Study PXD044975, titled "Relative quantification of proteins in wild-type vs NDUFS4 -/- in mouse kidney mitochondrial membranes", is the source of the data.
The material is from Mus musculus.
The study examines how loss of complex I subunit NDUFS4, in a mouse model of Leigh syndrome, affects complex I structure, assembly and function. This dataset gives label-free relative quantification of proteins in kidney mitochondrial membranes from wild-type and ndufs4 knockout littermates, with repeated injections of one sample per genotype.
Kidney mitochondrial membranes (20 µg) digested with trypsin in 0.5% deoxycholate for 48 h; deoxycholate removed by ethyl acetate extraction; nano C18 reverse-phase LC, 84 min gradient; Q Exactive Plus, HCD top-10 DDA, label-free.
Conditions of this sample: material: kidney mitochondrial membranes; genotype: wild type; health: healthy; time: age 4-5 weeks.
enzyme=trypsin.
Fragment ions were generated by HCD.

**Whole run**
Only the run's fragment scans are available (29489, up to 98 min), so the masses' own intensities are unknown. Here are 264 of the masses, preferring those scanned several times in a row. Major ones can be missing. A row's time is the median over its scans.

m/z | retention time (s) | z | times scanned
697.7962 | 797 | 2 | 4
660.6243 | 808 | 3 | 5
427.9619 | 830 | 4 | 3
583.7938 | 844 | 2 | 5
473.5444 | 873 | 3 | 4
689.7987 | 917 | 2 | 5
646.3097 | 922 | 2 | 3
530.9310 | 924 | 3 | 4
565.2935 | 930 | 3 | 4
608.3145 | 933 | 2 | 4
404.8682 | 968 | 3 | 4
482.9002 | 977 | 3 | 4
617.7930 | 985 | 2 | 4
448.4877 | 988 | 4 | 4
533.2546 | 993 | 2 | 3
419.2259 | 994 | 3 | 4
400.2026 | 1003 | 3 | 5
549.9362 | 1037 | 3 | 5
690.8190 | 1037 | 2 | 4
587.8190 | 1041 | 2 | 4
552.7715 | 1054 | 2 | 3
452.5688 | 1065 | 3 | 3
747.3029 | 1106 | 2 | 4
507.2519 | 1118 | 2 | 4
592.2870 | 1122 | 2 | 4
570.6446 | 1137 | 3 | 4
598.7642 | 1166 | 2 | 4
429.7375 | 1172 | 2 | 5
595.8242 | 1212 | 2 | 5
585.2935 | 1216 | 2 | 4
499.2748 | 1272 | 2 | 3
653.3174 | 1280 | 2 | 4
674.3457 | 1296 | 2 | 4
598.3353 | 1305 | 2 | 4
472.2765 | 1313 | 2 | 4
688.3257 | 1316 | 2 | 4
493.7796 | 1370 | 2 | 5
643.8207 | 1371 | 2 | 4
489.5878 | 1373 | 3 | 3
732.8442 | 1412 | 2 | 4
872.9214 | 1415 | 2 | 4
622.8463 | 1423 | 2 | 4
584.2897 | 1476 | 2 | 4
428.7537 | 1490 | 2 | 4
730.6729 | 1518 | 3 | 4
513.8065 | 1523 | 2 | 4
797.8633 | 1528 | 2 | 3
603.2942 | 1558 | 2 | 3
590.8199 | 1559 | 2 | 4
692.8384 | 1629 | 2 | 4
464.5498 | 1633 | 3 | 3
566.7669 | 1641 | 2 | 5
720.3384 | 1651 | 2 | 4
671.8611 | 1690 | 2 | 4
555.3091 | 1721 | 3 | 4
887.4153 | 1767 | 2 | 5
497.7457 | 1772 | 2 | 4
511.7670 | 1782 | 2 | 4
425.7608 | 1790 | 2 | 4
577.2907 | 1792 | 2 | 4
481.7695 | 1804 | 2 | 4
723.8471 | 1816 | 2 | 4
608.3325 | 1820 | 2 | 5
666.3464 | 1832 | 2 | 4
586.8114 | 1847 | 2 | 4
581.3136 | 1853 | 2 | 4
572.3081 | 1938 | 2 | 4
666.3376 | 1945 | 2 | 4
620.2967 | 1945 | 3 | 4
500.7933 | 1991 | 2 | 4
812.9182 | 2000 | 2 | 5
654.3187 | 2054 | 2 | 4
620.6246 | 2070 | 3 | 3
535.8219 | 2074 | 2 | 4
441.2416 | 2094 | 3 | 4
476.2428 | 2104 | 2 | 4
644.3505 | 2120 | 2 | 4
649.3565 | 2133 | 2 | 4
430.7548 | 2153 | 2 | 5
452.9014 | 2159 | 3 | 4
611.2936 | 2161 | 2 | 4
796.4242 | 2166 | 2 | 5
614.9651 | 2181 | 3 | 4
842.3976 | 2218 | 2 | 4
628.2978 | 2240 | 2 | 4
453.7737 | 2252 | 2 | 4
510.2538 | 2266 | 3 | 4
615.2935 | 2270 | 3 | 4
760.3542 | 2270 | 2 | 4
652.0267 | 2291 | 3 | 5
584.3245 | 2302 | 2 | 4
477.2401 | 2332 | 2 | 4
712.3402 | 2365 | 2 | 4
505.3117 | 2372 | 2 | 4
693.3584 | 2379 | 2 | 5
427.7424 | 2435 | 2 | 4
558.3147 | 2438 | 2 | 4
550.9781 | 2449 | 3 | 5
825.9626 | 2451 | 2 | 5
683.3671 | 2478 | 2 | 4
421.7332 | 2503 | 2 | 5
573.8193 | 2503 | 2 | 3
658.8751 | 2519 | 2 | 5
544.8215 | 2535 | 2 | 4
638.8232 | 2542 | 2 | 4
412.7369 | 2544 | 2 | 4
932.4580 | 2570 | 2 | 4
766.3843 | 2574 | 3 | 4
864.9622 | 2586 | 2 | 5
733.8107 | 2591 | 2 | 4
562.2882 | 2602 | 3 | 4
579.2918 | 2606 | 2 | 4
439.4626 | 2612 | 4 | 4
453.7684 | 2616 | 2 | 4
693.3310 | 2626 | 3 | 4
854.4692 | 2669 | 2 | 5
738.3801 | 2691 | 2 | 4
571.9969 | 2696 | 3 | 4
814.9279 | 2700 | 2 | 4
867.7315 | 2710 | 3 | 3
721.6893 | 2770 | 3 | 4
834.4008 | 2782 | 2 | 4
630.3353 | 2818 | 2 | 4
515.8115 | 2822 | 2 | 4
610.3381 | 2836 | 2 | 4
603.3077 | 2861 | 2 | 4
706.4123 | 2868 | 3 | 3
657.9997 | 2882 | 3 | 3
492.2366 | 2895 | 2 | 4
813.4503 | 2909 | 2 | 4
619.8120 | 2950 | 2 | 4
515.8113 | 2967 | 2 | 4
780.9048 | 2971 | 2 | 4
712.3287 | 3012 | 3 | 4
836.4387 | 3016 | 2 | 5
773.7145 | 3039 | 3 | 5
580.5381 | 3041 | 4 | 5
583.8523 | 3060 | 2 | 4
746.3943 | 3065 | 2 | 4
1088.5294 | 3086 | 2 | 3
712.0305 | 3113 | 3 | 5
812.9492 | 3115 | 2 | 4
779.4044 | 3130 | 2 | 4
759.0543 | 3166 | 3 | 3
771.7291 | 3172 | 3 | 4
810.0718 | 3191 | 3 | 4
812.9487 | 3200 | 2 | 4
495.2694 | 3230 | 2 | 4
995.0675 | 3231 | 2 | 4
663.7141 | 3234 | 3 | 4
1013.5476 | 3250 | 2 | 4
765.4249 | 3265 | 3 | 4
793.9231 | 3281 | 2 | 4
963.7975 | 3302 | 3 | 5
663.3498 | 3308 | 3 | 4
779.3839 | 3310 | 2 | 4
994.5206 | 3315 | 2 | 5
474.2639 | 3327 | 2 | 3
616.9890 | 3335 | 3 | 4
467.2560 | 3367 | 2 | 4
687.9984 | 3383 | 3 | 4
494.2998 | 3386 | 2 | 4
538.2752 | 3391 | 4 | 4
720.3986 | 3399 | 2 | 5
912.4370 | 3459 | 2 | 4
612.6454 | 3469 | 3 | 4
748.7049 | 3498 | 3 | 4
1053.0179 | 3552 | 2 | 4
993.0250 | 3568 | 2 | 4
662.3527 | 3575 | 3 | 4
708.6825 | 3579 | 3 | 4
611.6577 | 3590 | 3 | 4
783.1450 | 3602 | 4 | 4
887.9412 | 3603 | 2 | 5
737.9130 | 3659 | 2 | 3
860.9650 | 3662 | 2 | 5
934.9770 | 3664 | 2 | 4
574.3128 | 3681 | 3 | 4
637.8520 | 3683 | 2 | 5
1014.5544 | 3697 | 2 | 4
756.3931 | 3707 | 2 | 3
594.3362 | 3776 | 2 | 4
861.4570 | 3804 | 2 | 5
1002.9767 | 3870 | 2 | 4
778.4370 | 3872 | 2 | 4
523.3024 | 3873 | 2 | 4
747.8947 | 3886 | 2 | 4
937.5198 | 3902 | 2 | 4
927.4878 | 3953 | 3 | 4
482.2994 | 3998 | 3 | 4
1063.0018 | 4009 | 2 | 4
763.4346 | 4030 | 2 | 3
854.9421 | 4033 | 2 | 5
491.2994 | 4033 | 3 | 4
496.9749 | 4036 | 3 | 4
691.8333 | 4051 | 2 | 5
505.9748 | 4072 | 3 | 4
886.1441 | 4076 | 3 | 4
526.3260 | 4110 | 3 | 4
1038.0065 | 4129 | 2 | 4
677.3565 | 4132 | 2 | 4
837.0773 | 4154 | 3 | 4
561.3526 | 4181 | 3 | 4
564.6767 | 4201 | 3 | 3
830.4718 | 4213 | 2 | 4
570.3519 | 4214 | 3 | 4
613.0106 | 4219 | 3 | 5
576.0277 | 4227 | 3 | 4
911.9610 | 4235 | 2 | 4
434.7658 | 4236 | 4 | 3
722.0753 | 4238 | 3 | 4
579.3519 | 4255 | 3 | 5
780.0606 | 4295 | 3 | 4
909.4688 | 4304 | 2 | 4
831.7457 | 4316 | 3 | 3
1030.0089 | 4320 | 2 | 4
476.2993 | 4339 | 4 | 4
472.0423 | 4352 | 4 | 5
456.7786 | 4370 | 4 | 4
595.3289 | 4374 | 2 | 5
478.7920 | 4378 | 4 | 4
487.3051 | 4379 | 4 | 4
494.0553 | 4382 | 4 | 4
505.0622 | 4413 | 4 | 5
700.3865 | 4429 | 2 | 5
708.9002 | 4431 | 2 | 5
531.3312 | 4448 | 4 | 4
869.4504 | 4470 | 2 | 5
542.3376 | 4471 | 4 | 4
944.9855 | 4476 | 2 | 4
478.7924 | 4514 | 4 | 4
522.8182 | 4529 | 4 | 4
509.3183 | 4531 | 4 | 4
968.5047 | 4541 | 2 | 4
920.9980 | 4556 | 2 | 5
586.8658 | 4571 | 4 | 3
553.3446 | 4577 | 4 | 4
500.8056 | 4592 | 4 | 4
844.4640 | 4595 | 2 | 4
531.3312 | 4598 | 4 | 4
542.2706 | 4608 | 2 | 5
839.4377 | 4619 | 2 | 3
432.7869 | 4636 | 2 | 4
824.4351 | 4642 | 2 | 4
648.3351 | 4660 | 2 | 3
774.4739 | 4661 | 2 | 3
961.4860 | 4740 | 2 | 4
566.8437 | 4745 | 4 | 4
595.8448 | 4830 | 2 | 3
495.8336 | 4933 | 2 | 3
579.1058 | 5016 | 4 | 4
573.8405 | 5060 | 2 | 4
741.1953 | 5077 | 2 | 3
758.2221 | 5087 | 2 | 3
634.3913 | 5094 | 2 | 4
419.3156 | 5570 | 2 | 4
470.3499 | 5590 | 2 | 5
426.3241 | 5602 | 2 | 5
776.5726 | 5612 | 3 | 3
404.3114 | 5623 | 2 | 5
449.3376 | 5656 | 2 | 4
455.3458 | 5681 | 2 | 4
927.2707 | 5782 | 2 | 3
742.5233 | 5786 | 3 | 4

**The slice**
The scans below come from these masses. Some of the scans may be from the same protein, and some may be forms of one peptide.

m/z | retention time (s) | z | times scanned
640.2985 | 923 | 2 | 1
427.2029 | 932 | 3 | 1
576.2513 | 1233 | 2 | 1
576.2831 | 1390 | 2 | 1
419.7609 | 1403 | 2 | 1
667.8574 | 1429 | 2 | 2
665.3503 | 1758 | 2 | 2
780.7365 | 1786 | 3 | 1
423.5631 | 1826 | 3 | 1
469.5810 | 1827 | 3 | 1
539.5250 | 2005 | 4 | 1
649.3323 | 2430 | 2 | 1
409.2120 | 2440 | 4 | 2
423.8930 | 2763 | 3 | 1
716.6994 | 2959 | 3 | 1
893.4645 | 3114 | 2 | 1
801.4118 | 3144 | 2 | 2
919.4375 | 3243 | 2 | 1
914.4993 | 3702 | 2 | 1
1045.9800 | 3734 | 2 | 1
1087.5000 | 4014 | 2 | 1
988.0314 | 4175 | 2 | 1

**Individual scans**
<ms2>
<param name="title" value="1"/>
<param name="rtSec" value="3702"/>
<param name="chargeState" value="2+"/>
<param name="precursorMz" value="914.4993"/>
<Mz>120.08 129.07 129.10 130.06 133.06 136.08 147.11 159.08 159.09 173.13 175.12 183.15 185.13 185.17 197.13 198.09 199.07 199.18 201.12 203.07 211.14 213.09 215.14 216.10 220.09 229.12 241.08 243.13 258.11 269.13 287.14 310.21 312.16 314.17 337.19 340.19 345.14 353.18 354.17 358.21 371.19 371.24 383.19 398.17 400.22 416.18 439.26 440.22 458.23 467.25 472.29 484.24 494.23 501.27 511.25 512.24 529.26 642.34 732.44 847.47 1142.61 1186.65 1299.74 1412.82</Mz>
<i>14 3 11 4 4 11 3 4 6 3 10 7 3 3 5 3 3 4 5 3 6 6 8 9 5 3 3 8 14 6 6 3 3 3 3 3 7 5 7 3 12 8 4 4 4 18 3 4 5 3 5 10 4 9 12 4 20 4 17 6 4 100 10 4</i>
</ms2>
Possible peptides:
1. ASQELIPIEDFITPVR [confident, 99%]
Protein: Large ribosomal subunit protein mL40 (Mrpl40, Q9Z2Q5)
Peak assignments:
  175.12 y1+
  371.24 y3+
  472.29 y4+
  732.44 y6+
  847.47 y7+
  1186.65 y10+
  1299.74 y11+
  1412.82 y12+
  159.08 b2+
  287.14 b3+
  416.18 b4+
  529.26 b5+
  642.34 b6+
  269.13 b3-H2O+
  398.17 b4-H2O+
  511.25 b5-H2O+
  512.24 b5-NH3+
  501.27 a5+
  183.15 int. IP-CO
  197.13 int. PV
  198.09 int. SQ-H2O
  211.14 int. IP
  215.14 int. IT
  216.10 int. SQ
  243.13 int. EL
  258.11 int. QE
  340.19 int. PIE
  345.14 int. SQE
  353.18 int. QEL-H2O
  371.19 int. QEL
  458.23 int. SQEL
  120.08 immonium F

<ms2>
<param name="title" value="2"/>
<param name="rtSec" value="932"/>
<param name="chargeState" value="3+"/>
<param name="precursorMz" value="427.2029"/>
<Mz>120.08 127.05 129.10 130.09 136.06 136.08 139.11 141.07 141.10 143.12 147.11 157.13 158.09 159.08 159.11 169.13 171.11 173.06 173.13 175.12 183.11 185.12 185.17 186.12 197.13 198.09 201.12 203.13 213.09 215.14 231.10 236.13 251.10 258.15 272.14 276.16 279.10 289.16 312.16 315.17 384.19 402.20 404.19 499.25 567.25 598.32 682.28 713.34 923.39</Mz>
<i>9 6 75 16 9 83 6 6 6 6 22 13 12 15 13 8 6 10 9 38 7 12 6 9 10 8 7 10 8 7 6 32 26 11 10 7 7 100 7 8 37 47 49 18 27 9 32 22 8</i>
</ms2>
Possible peptides:
1. KGESPVDYDGGR [confident, 99%]
Protein: Protein disulfide-isomerase A6 (Pdia6, Q922R8)
Peak assignments:
  175.12 y1+
  289.16 y3+
  404.19 y4+
  567.25 y5+
  682.28 y6+
  186.12 b2+
  315.17 b3+
  402.20 b4+
  499.25 b5+
  598.32 b6+
  713.34 b7+
  158.09 y1-NH3+
  272.14 y3-NH3+
  384.19 b4-H2O+
  169.13 int. PV-CO
  173.06 int. DG
  197.13 int. PV
  251.10 int. DY-CO
  279.10 int. DY
  312.16 int. PVD
  136.08 immonium Y

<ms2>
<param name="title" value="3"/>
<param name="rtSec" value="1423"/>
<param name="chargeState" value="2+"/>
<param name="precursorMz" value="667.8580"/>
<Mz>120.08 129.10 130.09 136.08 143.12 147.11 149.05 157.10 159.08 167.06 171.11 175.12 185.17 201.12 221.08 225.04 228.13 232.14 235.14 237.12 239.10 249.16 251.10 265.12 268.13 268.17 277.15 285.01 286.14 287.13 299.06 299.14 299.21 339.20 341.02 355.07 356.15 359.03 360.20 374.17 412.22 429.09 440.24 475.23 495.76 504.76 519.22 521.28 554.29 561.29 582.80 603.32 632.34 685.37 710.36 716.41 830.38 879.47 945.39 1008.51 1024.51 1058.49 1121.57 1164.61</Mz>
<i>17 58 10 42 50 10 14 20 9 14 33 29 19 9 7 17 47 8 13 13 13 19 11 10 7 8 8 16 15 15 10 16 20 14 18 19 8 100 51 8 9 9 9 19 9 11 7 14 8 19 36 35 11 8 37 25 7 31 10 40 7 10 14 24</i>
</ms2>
Possible peptides:
1. AVGVEYIKDGQR [confident, 99%]
Protein: Choline dehydrogenase, mitochondrial (Chdh, Q8BJ64)
Peak assignments:
  175.12 y1+
  360.20 y3+
  475.23 y4+
  603.32 y5+
  716.41 y6+
  879.47 y7+
  440.24 y7++
  1008.51 y8+
  504.76 y8++
  554.29 y9++
  1164.61 y10+
  582.80 y10++
  632.34 y11++
  171.11 b2+
  228.13 b3+
  495.76 y8-H2O++
  143.12 a2+
  129.10 int. VG-CO
  157.10 int. VG
  249.16 int. YI-CO
  268.13 int. GVE-H2O
  277.15 int. YI
  286.14 int. GVE
  136.08 immonium Y

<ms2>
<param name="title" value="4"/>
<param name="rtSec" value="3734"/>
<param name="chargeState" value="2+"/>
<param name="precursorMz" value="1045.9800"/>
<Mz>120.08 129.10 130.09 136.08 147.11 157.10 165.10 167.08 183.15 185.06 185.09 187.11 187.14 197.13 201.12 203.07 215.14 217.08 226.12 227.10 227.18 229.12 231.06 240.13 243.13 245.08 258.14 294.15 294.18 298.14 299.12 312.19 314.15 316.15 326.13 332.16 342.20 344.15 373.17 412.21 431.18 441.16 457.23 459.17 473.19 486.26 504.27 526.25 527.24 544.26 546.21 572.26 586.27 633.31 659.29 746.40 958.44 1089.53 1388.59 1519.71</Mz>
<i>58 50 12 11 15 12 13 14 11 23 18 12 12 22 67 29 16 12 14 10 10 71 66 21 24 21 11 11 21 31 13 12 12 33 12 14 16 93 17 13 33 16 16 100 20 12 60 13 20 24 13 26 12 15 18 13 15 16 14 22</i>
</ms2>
Possible peptides:
1. DDIDLSDVELDDLEKDEL [confident, 99%]
Protein: Protein disulfide-isomerase A6 (Pdia6, Q922R8)
Peak assignments:
  504.27 y4+
  633.31 y5+
  746.40 y6+
  1089.53 y9+
  1519.71 y13+
  231.06 b2+
  344.15 b3+
  459.17 b4+
  572.26 b5+
  659.29 b6+
  243.13 y2-H2O+
  486.26 y4-H2O+
  958.44 y8-H2O+
  326.13 b3-H2O+
  441.16 b4-H2O+
  203.07 a2+
  316.15 a3+
  431.18 a4+
  544.26 a5+
  342.20 int. IDL
  373.17 int. EKD
  457.23 int. DIDL
  473.19 int. ELDD

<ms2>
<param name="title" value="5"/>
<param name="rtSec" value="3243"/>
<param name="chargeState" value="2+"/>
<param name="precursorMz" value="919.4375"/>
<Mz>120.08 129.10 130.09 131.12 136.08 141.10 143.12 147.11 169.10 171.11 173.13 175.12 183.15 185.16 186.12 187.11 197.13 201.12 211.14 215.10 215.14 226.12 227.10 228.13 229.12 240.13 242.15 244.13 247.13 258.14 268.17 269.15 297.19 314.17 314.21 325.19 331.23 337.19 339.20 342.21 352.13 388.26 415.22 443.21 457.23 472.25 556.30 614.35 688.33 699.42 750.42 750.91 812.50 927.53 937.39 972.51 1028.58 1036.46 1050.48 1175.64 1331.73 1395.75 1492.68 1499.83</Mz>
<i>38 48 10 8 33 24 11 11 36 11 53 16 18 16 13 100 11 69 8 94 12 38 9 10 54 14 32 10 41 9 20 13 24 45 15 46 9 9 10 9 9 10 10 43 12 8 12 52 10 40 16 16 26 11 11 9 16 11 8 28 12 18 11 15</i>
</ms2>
Possible peptides:
1. DVVELTDDTFDKNVLD [leaning, 80%]
Protein: Protein disulfide-isomerase A6 (Pdia6, Q922R8), if the peptide is right
Peak assignments:
  247.13 y2+
  215.10 b2+
  314.17 b3+
  443.21 b4+
  556.30 b5+
  1492.68 b13+
  229.12 y2-H2O+
  187.11 a2+
  342.21 int. VEL
  120.08 immonium F

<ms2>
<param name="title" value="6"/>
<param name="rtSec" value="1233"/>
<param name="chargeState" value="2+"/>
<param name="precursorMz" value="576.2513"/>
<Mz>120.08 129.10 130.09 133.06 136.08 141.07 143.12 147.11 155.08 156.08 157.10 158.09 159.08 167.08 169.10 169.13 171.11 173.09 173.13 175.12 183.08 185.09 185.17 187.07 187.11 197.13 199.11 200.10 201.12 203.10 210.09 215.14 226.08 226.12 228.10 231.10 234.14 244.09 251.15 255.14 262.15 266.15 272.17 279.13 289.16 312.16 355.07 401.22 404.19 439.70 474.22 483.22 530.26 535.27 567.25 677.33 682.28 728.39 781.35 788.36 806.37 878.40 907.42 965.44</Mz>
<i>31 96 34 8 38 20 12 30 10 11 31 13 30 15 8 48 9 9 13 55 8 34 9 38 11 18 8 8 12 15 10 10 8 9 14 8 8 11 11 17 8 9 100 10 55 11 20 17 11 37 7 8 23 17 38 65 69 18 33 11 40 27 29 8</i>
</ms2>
Against scan 2, this peptide measures about 128.10 Da lighter. The peaks in common include that scan's y1+, y3+, y4+, y5+ and y6+. Moved by the same mass: scan 2's b3+ to 187.07 (b2+ here).
Possible peptides:
1. GESPVDYDGGR [confident, 99%]
Protein: Protein disulfide-isomerase A6 (Pdia6, Q922R8)
Peak assignments:
  175.12 y1+
  289.16 y3+
  404.19 y4+
  567.25 y5+
  682.28 y6+
  781.35 y7+
  878.40 y8+
  439.70 y8++
  965.44 y9+
  483.22 y9++
  187.07 b2+
  158.09 y1-NH3+
  474.22 y9-H2O++
  159.08 a2+
  312.16 int. PVD
  136.08 immonium Y

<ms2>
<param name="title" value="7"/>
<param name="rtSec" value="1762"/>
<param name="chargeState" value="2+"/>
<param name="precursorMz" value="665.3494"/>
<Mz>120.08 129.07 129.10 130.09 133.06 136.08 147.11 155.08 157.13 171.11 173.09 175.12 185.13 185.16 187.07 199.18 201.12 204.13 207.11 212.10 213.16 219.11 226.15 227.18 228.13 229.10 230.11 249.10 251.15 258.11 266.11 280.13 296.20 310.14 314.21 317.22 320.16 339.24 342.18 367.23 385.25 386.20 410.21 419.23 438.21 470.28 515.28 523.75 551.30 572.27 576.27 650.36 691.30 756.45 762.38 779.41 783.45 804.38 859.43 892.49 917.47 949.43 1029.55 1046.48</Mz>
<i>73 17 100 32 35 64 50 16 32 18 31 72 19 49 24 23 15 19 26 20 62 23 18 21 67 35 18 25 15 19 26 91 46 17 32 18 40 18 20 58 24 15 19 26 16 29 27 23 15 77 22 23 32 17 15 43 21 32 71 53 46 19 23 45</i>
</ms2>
Possible peptides:
1. GATAHLETGGFIR [confident, 99%]
Protein: Choline dehydrogenase, mitochondrial (Chdh, Q8BJ64)
Peak assignments:
  175.12 y1+
  650.36 y6+
  779.41 y7+
  892.49 y8+
  1029.55 y9+
  515.28 y9++
  129.07 b2+
  230.11 b3+
  438.21 b5+
  551.30 b6+
  762.38 y7-NH3+
  212.10 b3-H2O+
  410.21 a5+
  120.08 immonium F

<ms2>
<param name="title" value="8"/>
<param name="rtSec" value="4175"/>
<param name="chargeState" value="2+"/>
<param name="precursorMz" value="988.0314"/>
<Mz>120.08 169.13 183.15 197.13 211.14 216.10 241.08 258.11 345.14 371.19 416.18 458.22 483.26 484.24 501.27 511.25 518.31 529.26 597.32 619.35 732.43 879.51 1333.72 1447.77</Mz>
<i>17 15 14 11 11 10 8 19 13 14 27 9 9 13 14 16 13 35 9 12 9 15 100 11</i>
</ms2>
Against scan 1, this peptide measures about 147.06 Da heavier. The peaks in common include scan 1's b4+ and b5+. Moved by the same mass: scan 1's y3+ to 518.31 (y4+ here), y4+ to 619.35 (y5+ here), y6+ to 879.51 (y7+ here), y10+ to 1333.72 (y11+ here).
Possible peptides:
1. ASQELIPIEDFITPVRF [fairly confident, 90%]
Protein: Large ribosomal subunit protein mL40 (Mrpl40, Q9Z2Q5)
Peak assignments:
  518.31 y4+
  619.35 y5+
  732.43 y6+
  879.51 y7+
  1333.72 y11+
  416.18 b4+
  529.26 b5+
  511.25 b5-H2O+
  169.13 int. PV-CO
  183.15 int. IP-CO
  197.13 int. PV
  211.14 int. IP
  216.10 int. SQ
  258.11 int. QE
  345.14 int. SQE
  371.19 int. QEL
  458.22 int. SQEL
  120.08 immonium F

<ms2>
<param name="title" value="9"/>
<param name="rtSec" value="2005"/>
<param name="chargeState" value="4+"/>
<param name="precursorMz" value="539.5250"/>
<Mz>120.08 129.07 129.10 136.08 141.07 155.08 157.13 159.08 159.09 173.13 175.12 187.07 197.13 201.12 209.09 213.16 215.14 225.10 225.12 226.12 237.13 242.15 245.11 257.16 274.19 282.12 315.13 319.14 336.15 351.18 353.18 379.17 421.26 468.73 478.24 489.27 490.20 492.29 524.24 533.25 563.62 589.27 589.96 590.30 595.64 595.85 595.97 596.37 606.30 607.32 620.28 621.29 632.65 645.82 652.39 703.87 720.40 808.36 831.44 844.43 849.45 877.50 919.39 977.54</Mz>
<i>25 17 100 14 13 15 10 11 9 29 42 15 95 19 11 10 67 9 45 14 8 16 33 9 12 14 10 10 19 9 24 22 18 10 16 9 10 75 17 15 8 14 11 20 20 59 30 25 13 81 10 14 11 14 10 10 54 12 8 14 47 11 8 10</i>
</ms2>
Possible peptides:
1. ELQPGSHVQSDKEIDAFVR [confident, 99%]
Protein: Choline dehydrogenase, mitochondrial (Chdh, Q8BJ64)
Peak assignments:
  175.12 y1+
  274.19 y2+
  421.26 y3+
  492.29 y4+
  607.32 y5+
  720.40 y6+
  849.45 y7+
  977.54 y8+
  489.27 y8++
  590.30 y10++
  703.87 y12++
  844.43 y15++
  595.64 y16+++
  257.16 y2-NH3+
  831.44 y7-H2O+
  645.82 y11-NH3++
  225.12 b2-H2O+
  353.18 b3-H2O+
  215.14 a2+
  155.08 int. PG
  159.08 int. DA-CO
  187.07 int. DA
  225.10 int. SH
  226.12 int. QP
  237.13 int. HV
  242.15 int. LQ
  282.12 int. GSH
  379.17 int. PGSH
  478.24 int. PGSHV
  606.30 int. PGSHVQ
  120.08 immonium F
  595.97 y16+++ isotope

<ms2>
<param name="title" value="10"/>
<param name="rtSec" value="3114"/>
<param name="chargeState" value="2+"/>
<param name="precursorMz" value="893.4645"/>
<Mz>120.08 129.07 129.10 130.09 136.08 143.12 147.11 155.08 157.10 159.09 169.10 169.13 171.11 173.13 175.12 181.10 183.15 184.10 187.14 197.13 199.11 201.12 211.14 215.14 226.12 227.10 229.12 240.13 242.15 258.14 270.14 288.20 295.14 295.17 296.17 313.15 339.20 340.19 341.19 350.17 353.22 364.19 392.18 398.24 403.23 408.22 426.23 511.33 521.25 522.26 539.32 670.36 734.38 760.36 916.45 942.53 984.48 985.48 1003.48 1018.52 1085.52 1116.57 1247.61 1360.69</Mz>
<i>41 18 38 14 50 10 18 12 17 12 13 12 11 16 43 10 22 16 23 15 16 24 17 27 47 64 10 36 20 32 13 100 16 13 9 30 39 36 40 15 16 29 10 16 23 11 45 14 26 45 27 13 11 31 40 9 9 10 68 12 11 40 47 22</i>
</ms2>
Possible peptides:
1. SPQLLMLSGVGNADDLR [confident, 99%]
Protein: Choline dehydrogenase, mitochondrial (Chdh, Q8BJ64)
Peak assignments:
  175.12 y1+
  288.20 y2+
  403.23 y3+
  760.36 y7+
  916.45 y9+
  1003.48 y10+
  1116.57 y11+
  1247.61 y12+
  1360.69 y13+
  313.15 b3+
  426.23 b4+
  539.32 b5+
  670.36 b6+
  408.22 b4-H2O+
  157.10 a2+
  511.33 a5+
  240.13 int. LSG-H2O
  258.14 int. LSG
  339.20 int. PQL

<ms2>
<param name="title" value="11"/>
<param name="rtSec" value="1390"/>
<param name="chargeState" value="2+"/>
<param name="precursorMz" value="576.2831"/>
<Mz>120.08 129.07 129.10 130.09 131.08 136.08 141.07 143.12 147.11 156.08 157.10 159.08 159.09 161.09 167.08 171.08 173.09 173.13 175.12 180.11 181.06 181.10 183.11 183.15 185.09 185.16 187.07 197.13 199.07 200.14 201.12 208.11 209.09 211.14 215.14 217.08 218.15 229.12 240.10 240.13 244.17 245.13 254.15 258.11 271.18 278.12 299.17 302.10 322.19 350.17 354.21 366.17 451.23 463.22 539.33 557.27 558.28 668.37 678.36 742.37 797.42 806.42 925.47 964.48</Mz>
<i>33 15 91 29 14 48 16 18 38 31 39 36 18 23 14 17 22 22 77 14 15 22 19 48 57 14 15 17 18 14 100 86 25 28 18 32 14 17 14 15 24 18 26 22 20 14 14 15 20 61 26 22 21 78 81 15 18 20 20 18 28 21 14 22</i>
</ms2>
Possible peptides:
1. DADIEDFKAK [doubtful, 35%]
Protein: Endoplasmic reticulum chaperone BiP (Hspa5, P20029), if the peptide is right
Peak assignments:
  147.11 y1+
  218.15 y2+
  187.07 b2+
  302.10 b3+
  129.10 y1-H2O+
  130.09 y1-NH3+
  200.14 y2-H2O+
  201.12 y2-NH3+
  159.08 a2+
  120.08 immonium F

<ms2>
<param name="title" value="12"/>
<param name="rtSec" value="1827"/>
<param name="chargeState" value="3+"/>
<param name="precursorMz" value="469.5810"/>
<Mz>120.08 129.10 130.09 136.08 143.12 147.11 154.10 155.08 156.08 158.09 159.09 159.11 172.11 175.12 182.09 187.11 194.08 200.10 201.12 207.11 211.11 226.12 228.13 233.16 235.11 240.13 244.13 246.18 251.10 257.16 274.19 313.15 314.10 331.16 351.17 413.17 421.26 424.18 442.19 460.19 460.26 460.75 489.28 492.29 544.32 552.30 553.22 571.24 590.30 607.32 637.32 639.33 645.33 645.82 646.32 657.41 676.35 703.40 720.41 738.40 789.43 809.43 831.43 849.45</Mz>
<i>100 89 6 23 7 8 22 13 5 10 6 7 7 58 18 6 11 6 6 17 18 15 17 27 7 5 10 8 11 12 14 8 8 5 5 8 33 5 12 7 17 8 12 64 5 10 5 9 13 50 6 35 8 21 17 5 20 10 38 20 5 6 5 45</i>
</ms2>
Relative to scan 9, this peptide measures about 748.35 Da lighter. Recurring here: that scan's y2+, y3+, y4+, y5+, y6+, y7+, y8++ and y10++.
Possible peptides:
1. VQSDKEIDAFVR [confident, 99%]
Protein: Choline dehydrogenase, mitochondrial (Chdh, Q8BJ64)
Peak assignments:
  175.12 y1+
  274.19 y2+
  421.26 y3+
  492.29 y4+
  607.32 y5+
  720.41 y6+
  849.45 y7+
  489.28 y8++
  590.30 y10++
  228.13 b2+
  158.09 y1-NH3+
  257.16 y2-NH3+
  831.43 y7-H2O+
  645.33 y11-H2O++
  645.82 y11-NH3++
  211.11 b2-NH3+
  413.17 b4-NH3+
  244.13 int. DK
  313.15 int. SDK-H2O
  331.16 int. SDK
  120.08 immonium F

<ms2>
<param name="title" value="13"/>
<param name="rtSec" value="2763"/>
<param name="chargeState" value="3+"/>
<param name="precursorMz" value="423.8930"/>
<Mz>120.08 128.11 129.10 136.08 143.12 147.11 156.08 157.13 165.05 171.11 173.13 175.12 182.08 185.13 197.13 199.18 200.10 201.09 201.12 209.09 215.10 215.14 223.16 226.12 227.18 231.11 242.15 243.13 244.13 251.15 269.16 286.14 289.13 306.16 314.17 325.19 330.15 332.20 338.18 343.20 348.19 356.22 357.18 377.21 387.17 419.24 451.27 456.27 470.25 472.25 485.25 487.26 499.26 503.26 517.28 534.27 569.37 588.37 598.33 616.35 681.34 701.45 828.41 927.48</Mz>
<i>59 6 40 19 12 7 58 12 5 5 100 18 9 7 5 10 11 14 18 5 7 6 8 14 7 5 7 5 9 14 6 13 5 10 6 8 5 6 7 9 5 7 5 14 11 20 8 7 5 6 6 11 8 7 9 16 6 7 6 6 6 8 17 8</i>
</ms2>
Possible peptides:
1. VDKVFFDLMR [confident, 99%]
Protein: Ras-related protein Ral-A (Rala, P63321) (or a close relative)
Peak assignments:
  175.12 y1+
  306.16 y2+
  419.24 y3+
  534.27 y4+
  681.34 y5+
  828.41 y6+
  927.48 y7+
  215.10 b2+
  343.20 b3+
  289.13 y2-NH3+
  325.19 b3-H2O+
  120.08 immonium F

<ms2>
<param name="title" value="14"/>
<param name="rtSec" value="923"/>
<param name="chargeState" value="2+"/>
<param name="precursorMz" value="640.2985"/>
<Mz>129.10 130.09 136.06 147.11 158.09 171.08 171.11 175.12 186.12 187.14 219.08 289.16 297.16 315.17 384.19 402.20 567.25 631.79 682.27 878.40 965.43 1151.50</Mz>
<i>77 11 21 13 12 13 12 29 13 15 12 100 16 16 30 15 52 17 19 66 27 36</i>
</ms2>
The same neutral mass as scan 2, in a different charge state and at about the same time. Recurring here: scan 2's b2+, b3+, b4+, y1+, y3+, y5+ and y6+.
Possible peptides:
1. KGESPVDYDGGR [confident, 99%]
Protein: Protein disulfide-isomerase A6 (Pdia6, Q922R8)
Peak assignments:
  175.12 y1+
  289.16 y3+
  567.25 y5+
  682.27 y6+
  878.40 y8+
  965.43 y9+
  1151.50 y11+
  186.12 b2+
  315.17 b3+
  402.20 b4+
  158.09 y1-NH3+
  297.16 b3-H2O+
  384.19 b4-H2O+
  631.79 precursor-NH3++

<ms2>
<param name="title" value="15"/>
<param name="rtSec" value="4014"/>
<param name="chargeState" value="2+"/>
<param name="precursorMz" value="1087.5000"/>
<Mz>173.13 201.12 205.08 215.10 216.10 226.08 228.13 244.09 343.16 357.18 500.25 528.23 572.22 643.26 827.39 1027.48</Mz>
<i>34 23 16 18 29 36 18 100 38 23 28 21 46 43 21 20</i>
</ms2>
Possible peptides:
1. SLGQNPTEAELQDMINEVDA [fairly confident, 90%]
Protein: Calmodulin-1 (Calm1, P0DP26)
Peak assignments:
  205.08 y2+
  201.12 b2+
  500.25 b5+
  827.39 b8+
  1027.48 b10+
  173.13 a2+
  343.16 int. NEV
  357.18 int. LQD
  528.23 int. PTEAE

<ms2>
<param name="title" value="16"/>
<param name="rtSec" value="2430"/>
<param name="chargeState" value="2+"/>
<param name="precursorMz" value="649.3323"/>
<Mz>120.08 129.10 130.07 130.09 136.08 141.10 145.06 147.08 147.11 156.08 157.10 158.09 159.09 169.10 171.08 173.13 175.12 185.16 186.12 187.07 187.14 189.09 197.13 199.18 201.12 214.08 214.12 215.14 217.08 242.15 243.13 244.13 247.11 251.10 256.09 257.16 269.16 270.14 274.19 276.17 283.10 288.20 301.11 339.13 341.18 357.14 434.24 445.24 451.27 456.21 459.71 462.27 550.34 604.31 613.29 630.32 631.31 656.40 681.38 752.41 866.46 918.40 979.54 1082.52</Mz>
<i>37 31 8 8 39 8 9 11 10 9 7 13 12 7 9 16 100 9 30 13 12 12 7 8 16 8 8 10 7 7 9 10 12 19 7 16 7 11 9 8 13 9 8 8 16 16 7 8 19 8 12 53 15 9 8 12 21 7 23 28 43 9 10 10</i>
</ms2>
Possible peptides:
1. GSSSLNAMVYIR [confident, 99%]
Protein: Choline dehydrogenase, mitochondrial (Chdh, Q8BJ64)
Peak assignments:
  175.12 y1+
  288.20 y2+
  451.27 y3+
  550.34 y4+
  681.38 y5+
  752.41 y6+
  866.46 y7+
  979.54 y8+
  145.06 b2+
  158.09 y1-NH3+
  434.24 y3-NH3+
  214.08 b3-H2O+
  301.11 b4-H2O+
  136.08 immonium Y

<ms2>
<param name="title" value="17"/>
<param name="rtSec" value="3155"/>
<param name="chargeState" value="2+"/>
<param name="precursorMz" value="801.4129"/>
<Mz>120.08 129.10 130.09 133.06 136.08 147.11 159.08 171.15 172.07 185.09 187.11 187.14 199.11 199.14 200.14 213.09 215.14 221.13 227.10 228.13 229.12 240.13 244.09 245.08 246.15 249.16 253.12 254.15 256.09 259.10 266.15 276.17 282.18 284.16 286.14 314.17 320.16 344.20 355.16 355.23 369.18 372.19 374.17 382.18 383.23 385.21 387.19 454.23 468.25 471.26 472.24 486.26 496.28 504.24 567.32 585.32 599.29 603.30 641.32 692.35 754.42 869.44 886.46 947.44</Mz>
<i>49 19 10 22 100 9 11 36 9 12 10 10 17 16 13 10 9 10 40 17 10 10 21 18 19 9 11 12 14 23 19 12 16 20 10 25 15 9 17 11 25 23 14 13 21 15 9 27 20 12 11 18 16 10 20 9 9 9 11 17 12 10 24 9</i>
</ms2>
Possible peptides:
1. VVDASIMPSVVSGNLN [confident, 99%]
Protein: Choline dehydrogenase, mitochondrial (Chdh, Q8BJ64)
Peak assignments:
  133.06 y1+
  246.15 y2+
  504.24 y5+
  603.30 y6+
  886.46 y9+
  199.14 b2+
  314.17 b3+
  385.21 b4+
  472.24 b5+
  585.32 b6+
  228.13 y2-H2O+
  229.12 y2-NH3+
  869.44 y9-NH3+
  454.23 b5-H2O+
  567.32 b6-H2O+
  171.15 a2+
  259.10 int. SGN
  266.15 int. PSV-H2O
  284.16 int. PSV
  286.14 int. VDA
  372.19 int. SGNL
  383.23 int. PSVV
  387.19 int. DASI

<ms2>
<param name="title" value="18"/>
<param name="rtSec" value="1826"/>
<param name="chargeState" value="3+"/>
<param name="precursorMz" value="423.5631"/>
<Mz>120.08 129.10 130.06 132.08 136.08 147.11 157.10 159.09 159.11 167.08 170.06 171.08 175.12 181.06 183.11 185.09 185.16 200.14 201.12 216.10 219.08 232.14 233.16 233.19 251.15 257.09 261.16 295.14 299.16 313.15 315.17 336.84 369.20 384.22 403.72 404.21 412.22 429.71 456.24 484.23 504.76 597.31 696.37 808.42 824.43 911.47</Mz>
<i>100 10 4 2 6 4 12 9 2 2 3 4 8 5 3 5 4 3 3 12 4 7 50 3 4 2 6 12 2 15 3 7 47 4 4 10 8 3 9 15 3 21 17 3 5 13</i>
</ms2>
Possible peptides:
1. FLPSQVIDHGR [confident, 99%]
Protein: Choline dehydrogenase, mitochondrial (Chdh, Q8BJ64)
Peak assignments:
  175.12 y1+
  232.14 y2+
  369.20 y3+
  484.23 y4+
  597.31 y5+
  299.16 y5++
  696.37 y6+
  824.43 y7+
  911.47 y8+
  456.24 y8++
  504.76 y9++
  336.84 y9+++
  261.16 b2+
  403.72 y7-H2O++
  404.21 y7-NH3++
  233.16 a2+
  157.10 int. PS-CO
  167.08 int. PS-H2O
  185.09 int. PS
  216.10 int. SQ
  295.14 int. PSQ-H2O
  313.15 int. PSQ
  315.17 int. SQV
  412.22 int. PSQV
  120.08 immonium F

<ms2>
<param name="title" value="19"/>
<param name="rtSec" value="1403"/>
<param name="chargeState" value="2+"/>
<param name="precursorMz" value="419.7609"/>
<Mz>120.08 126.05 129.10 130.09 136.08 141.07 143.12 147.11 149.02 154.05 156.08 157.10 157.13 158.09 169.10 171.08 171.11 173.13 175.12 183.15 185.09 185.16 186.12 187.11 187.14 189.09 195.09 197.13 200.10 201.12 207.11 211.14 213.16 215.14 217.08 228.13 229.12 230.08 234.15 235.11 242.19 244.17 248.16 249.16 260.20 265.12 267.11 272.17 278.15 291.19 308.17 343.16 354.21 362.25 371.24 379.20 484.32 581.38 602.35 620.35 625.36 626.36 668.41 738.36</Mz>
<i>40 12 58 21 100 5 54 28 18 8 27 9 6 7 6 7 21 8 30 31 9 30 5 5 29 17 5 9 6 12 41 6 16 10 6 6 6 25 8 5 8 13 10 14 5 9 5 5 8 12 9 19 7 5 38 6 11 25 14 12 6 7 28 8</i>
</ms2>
Possible peptides:
1. AVSPLPVR [confident, 99%]
Protein: Sodium-dependent phosphate transport protein 2A (Slc34a1, Q60825)
Peak assignments:
  175.12 y1+
  371.24 y3+
  484.32 y4+
  581.38 y5+
  291.19 y5++
  668.41 y6+
  171.11 b2+
  158.09 y1-NH3+
  354.21 y3-NH3+
  143.12 a2+

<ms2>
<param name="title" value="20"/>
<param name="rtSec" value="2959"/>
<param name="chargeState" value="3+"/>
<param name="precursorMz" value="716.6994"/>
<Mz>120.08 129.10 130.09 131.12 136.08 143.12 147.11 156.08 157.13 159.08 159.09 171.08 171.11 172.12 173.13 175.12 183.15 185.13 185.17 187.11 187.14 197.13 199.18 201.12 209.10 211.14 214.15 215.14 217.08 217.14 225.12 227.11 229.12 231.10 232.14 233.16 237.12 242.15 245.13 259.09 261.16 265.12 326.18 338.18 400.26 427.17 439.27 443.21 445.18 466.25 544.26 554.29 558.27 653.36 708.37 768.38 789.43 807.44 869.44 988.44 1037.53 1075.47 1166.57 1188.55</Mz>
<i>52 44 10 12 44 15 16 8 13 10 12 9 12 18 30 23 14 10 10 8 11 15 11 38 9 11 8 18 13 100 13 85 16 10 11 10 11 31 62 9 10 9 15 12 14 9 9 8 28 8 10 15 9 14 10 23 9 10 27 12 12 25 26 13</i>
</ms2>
Possible peptides: no reliable match

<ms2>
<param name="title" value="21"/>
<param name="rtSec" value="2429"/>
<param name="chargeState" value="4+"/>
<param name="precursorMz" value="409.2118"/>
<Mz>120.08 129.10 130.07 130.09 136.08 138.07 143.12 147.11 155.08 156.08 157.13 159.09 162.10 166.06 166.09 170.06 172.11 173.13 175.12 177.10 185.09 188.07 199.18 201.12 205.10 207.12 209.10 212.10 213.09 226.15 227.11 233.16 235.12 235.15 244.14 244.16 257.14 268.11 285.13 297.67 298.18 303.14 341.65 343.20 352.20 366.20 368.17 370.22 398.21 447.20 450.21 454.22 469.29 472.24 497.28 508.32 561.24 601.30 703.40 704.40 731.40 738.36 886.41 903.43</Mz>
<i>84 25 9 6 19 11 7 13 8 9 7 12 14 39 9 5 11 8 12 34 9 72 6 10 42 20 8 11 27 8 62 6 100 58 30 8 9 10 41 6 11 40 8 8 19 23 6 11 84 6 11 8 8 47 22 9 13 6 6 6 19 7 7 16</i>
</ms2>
Possible peptides:
1. SRPGVPHPDIQFHF [confident, 99%]
Protein: Choline dehydrogenase, mitochondrial (Chdh, Q8BJ64)
Peak assignments:
  166.09 y1+
  303.14 y2+
  450.21 y3+
  903.43 y7+
  244.14 b2+
  398.21 b4+
  497.28 b5+
  297.67 b6++
  731.40 b7+
  366.20 b7++
  472.24 b9++
  285.13 y2-H2O+
  561.24 y4-NH3+
  886.41 y7-NH3+
  227.11 b2-NH3+
  370.22 a4+
  469.29 a5+
  703.40 a7+
  447.20 int. PHPD
  601.30 int. PDIQF
  738.36 int. PDIQFH
  120.08 immonium F

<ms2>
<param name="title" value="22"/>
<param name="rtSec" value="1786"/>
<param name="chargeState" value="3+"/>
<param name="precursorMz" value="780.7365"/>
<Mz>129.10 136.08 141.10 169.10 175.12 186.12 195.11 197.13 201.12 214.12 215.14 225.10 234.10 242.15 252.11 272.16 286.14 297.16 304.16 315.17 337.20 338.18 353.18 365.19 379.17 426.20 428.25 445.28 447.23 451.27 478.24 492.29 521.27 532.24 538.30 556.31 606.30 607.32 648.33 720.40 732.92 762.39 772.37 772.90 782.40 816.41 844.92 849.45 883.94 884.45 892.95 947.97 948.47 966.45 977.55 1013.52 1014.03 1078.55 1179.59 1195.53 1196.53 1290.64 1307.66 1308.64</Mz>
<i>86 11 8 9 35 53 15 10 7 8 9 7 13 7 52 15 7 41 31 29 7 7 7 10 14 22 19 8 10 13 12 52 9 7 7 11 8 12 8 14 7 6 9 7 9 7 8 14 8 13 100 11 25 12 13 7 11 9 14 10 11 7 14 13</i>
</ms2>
Compared with scan 9, this peptide measures about 185.12 Da heavier. Recurring here: scan 9's y1+, y4+, y5+, y6+, y7+ and y8+.
Possible peptides:
1. GKELQPGSHVQSDKEIDAFVR [confident, 99%]
Protein: Choline dehydrogenase, mitochondrial (Chdh, Q8BJ64)
Peak assignments:
  175.12 y1+
  492.29 y4+
  607.32 y5+
  304.16 y5++
  720.40 y6+
  849.45 y7+
  977.55 y8+
  1179.59 y10+
  1307.66 y11+
  892.95 y16++
  1013.52 y18++
  186.12 b2+
  315.17 b3+
  428.25 b4+
  556.31 b5+
  1290.64 y11-NH3+
  883.94 y16-H2O++
  884.45 y16-NH3++
  947.97 y17-H2O++
  948.47 y17-NH3++
  169.10 b2-NH3+
  297.16 b3-H2O+
  538.30 b5-H2O+
  225.10 int. SH
  242.15 int. LQ
  365.19 int. HVQ
  379.17 int. PGSH
  447.23 int. IDAF
  478.24 int. PGSHV
  606.30 int. PGSHVQ
  1014.03 y18++ isotope

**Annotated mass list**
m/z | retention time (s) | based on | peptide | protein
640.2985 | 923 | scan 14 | KGESPVDYDGGR | Pdia6
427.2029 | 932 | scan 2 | KGESPVDYDGGR | Pdia6
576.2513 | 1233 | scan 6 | GESPVDYDGGR | Pdia6
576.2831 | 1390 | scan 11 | DADIEDFKAK (only a guess) | Hspa5, if the peptide is right
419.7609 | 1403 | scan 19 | AVSPLPVR | Slc34a1
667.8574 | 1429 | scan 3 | AVGVEYIKDGQR | Chdh
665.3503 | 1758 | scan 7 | GATAHLETGGFIR | Chdh
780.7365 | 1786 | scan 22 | GKELQPGSHVQSDKEIDAFVR | Chdh
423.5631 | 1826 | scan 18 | FLPSQVIDHGR | Chdh
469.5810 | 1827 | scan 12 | VQSDKEIDAFVR | Chdh
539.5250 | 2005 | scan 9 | ELQPGSHVQSDKEIDAFVR | Chdh
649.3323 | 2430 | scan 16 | GSSSLNAMVYIR | Chdh
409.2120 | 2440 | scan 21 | SRPGVPHPDIQFHF | Chdh
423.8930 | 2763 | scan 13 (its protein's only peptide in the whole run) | VDKVFFDLMR | Rala (or a close relative) (rests on one peptide)
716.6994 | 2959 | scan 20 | unknown | -
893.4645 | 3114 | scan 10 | SPQLLMLSGVGNADDLR | Chdh
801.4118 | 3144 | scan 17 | VVDASIMPSVVSGNLN | Chdh
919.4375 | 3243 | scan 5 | DVVELTDDTFDKNVLD (uncertain) | Pdia6, if the peptide is right
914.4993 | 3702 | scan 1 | ASQELIPIEDFITPVR | Mrpl40
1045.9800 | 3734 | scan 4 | DDIDLSDVELDDLEKDEL | Pdia6
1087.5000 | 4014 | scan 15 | SLGQNPTEAELQDMINEVDA | Calm1
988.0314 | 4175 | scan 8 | ASQELIPIEDFITPVRF | Mrpl40

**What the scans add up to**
- Scans 1 and 8: 2 peptides of Large ribosomal subunit protein mL40 (Mrpl40, Q9Z2Q5). These scans cover residues 78-94 of its 206 residues.
- Scans 2, 4, 6 and 14: 3 peptides of Protein disulfide-isomerase A6 (Pdia6, Q922R8). These scans cover residues 245-256 and 423-440 of its 440 residues. Scan 5 may belong here too.
- Scans 3, 7, 9, 10, 12, 16, 17, 18, 21 and 22: 10 peptides of Choline dehydrogenase, mitochondrial (Chdh, Q8BJ64). These scans cover residues 132-143, 274-285, 303-319, 378-414, 485-505 and 544-559 of its 596 residues.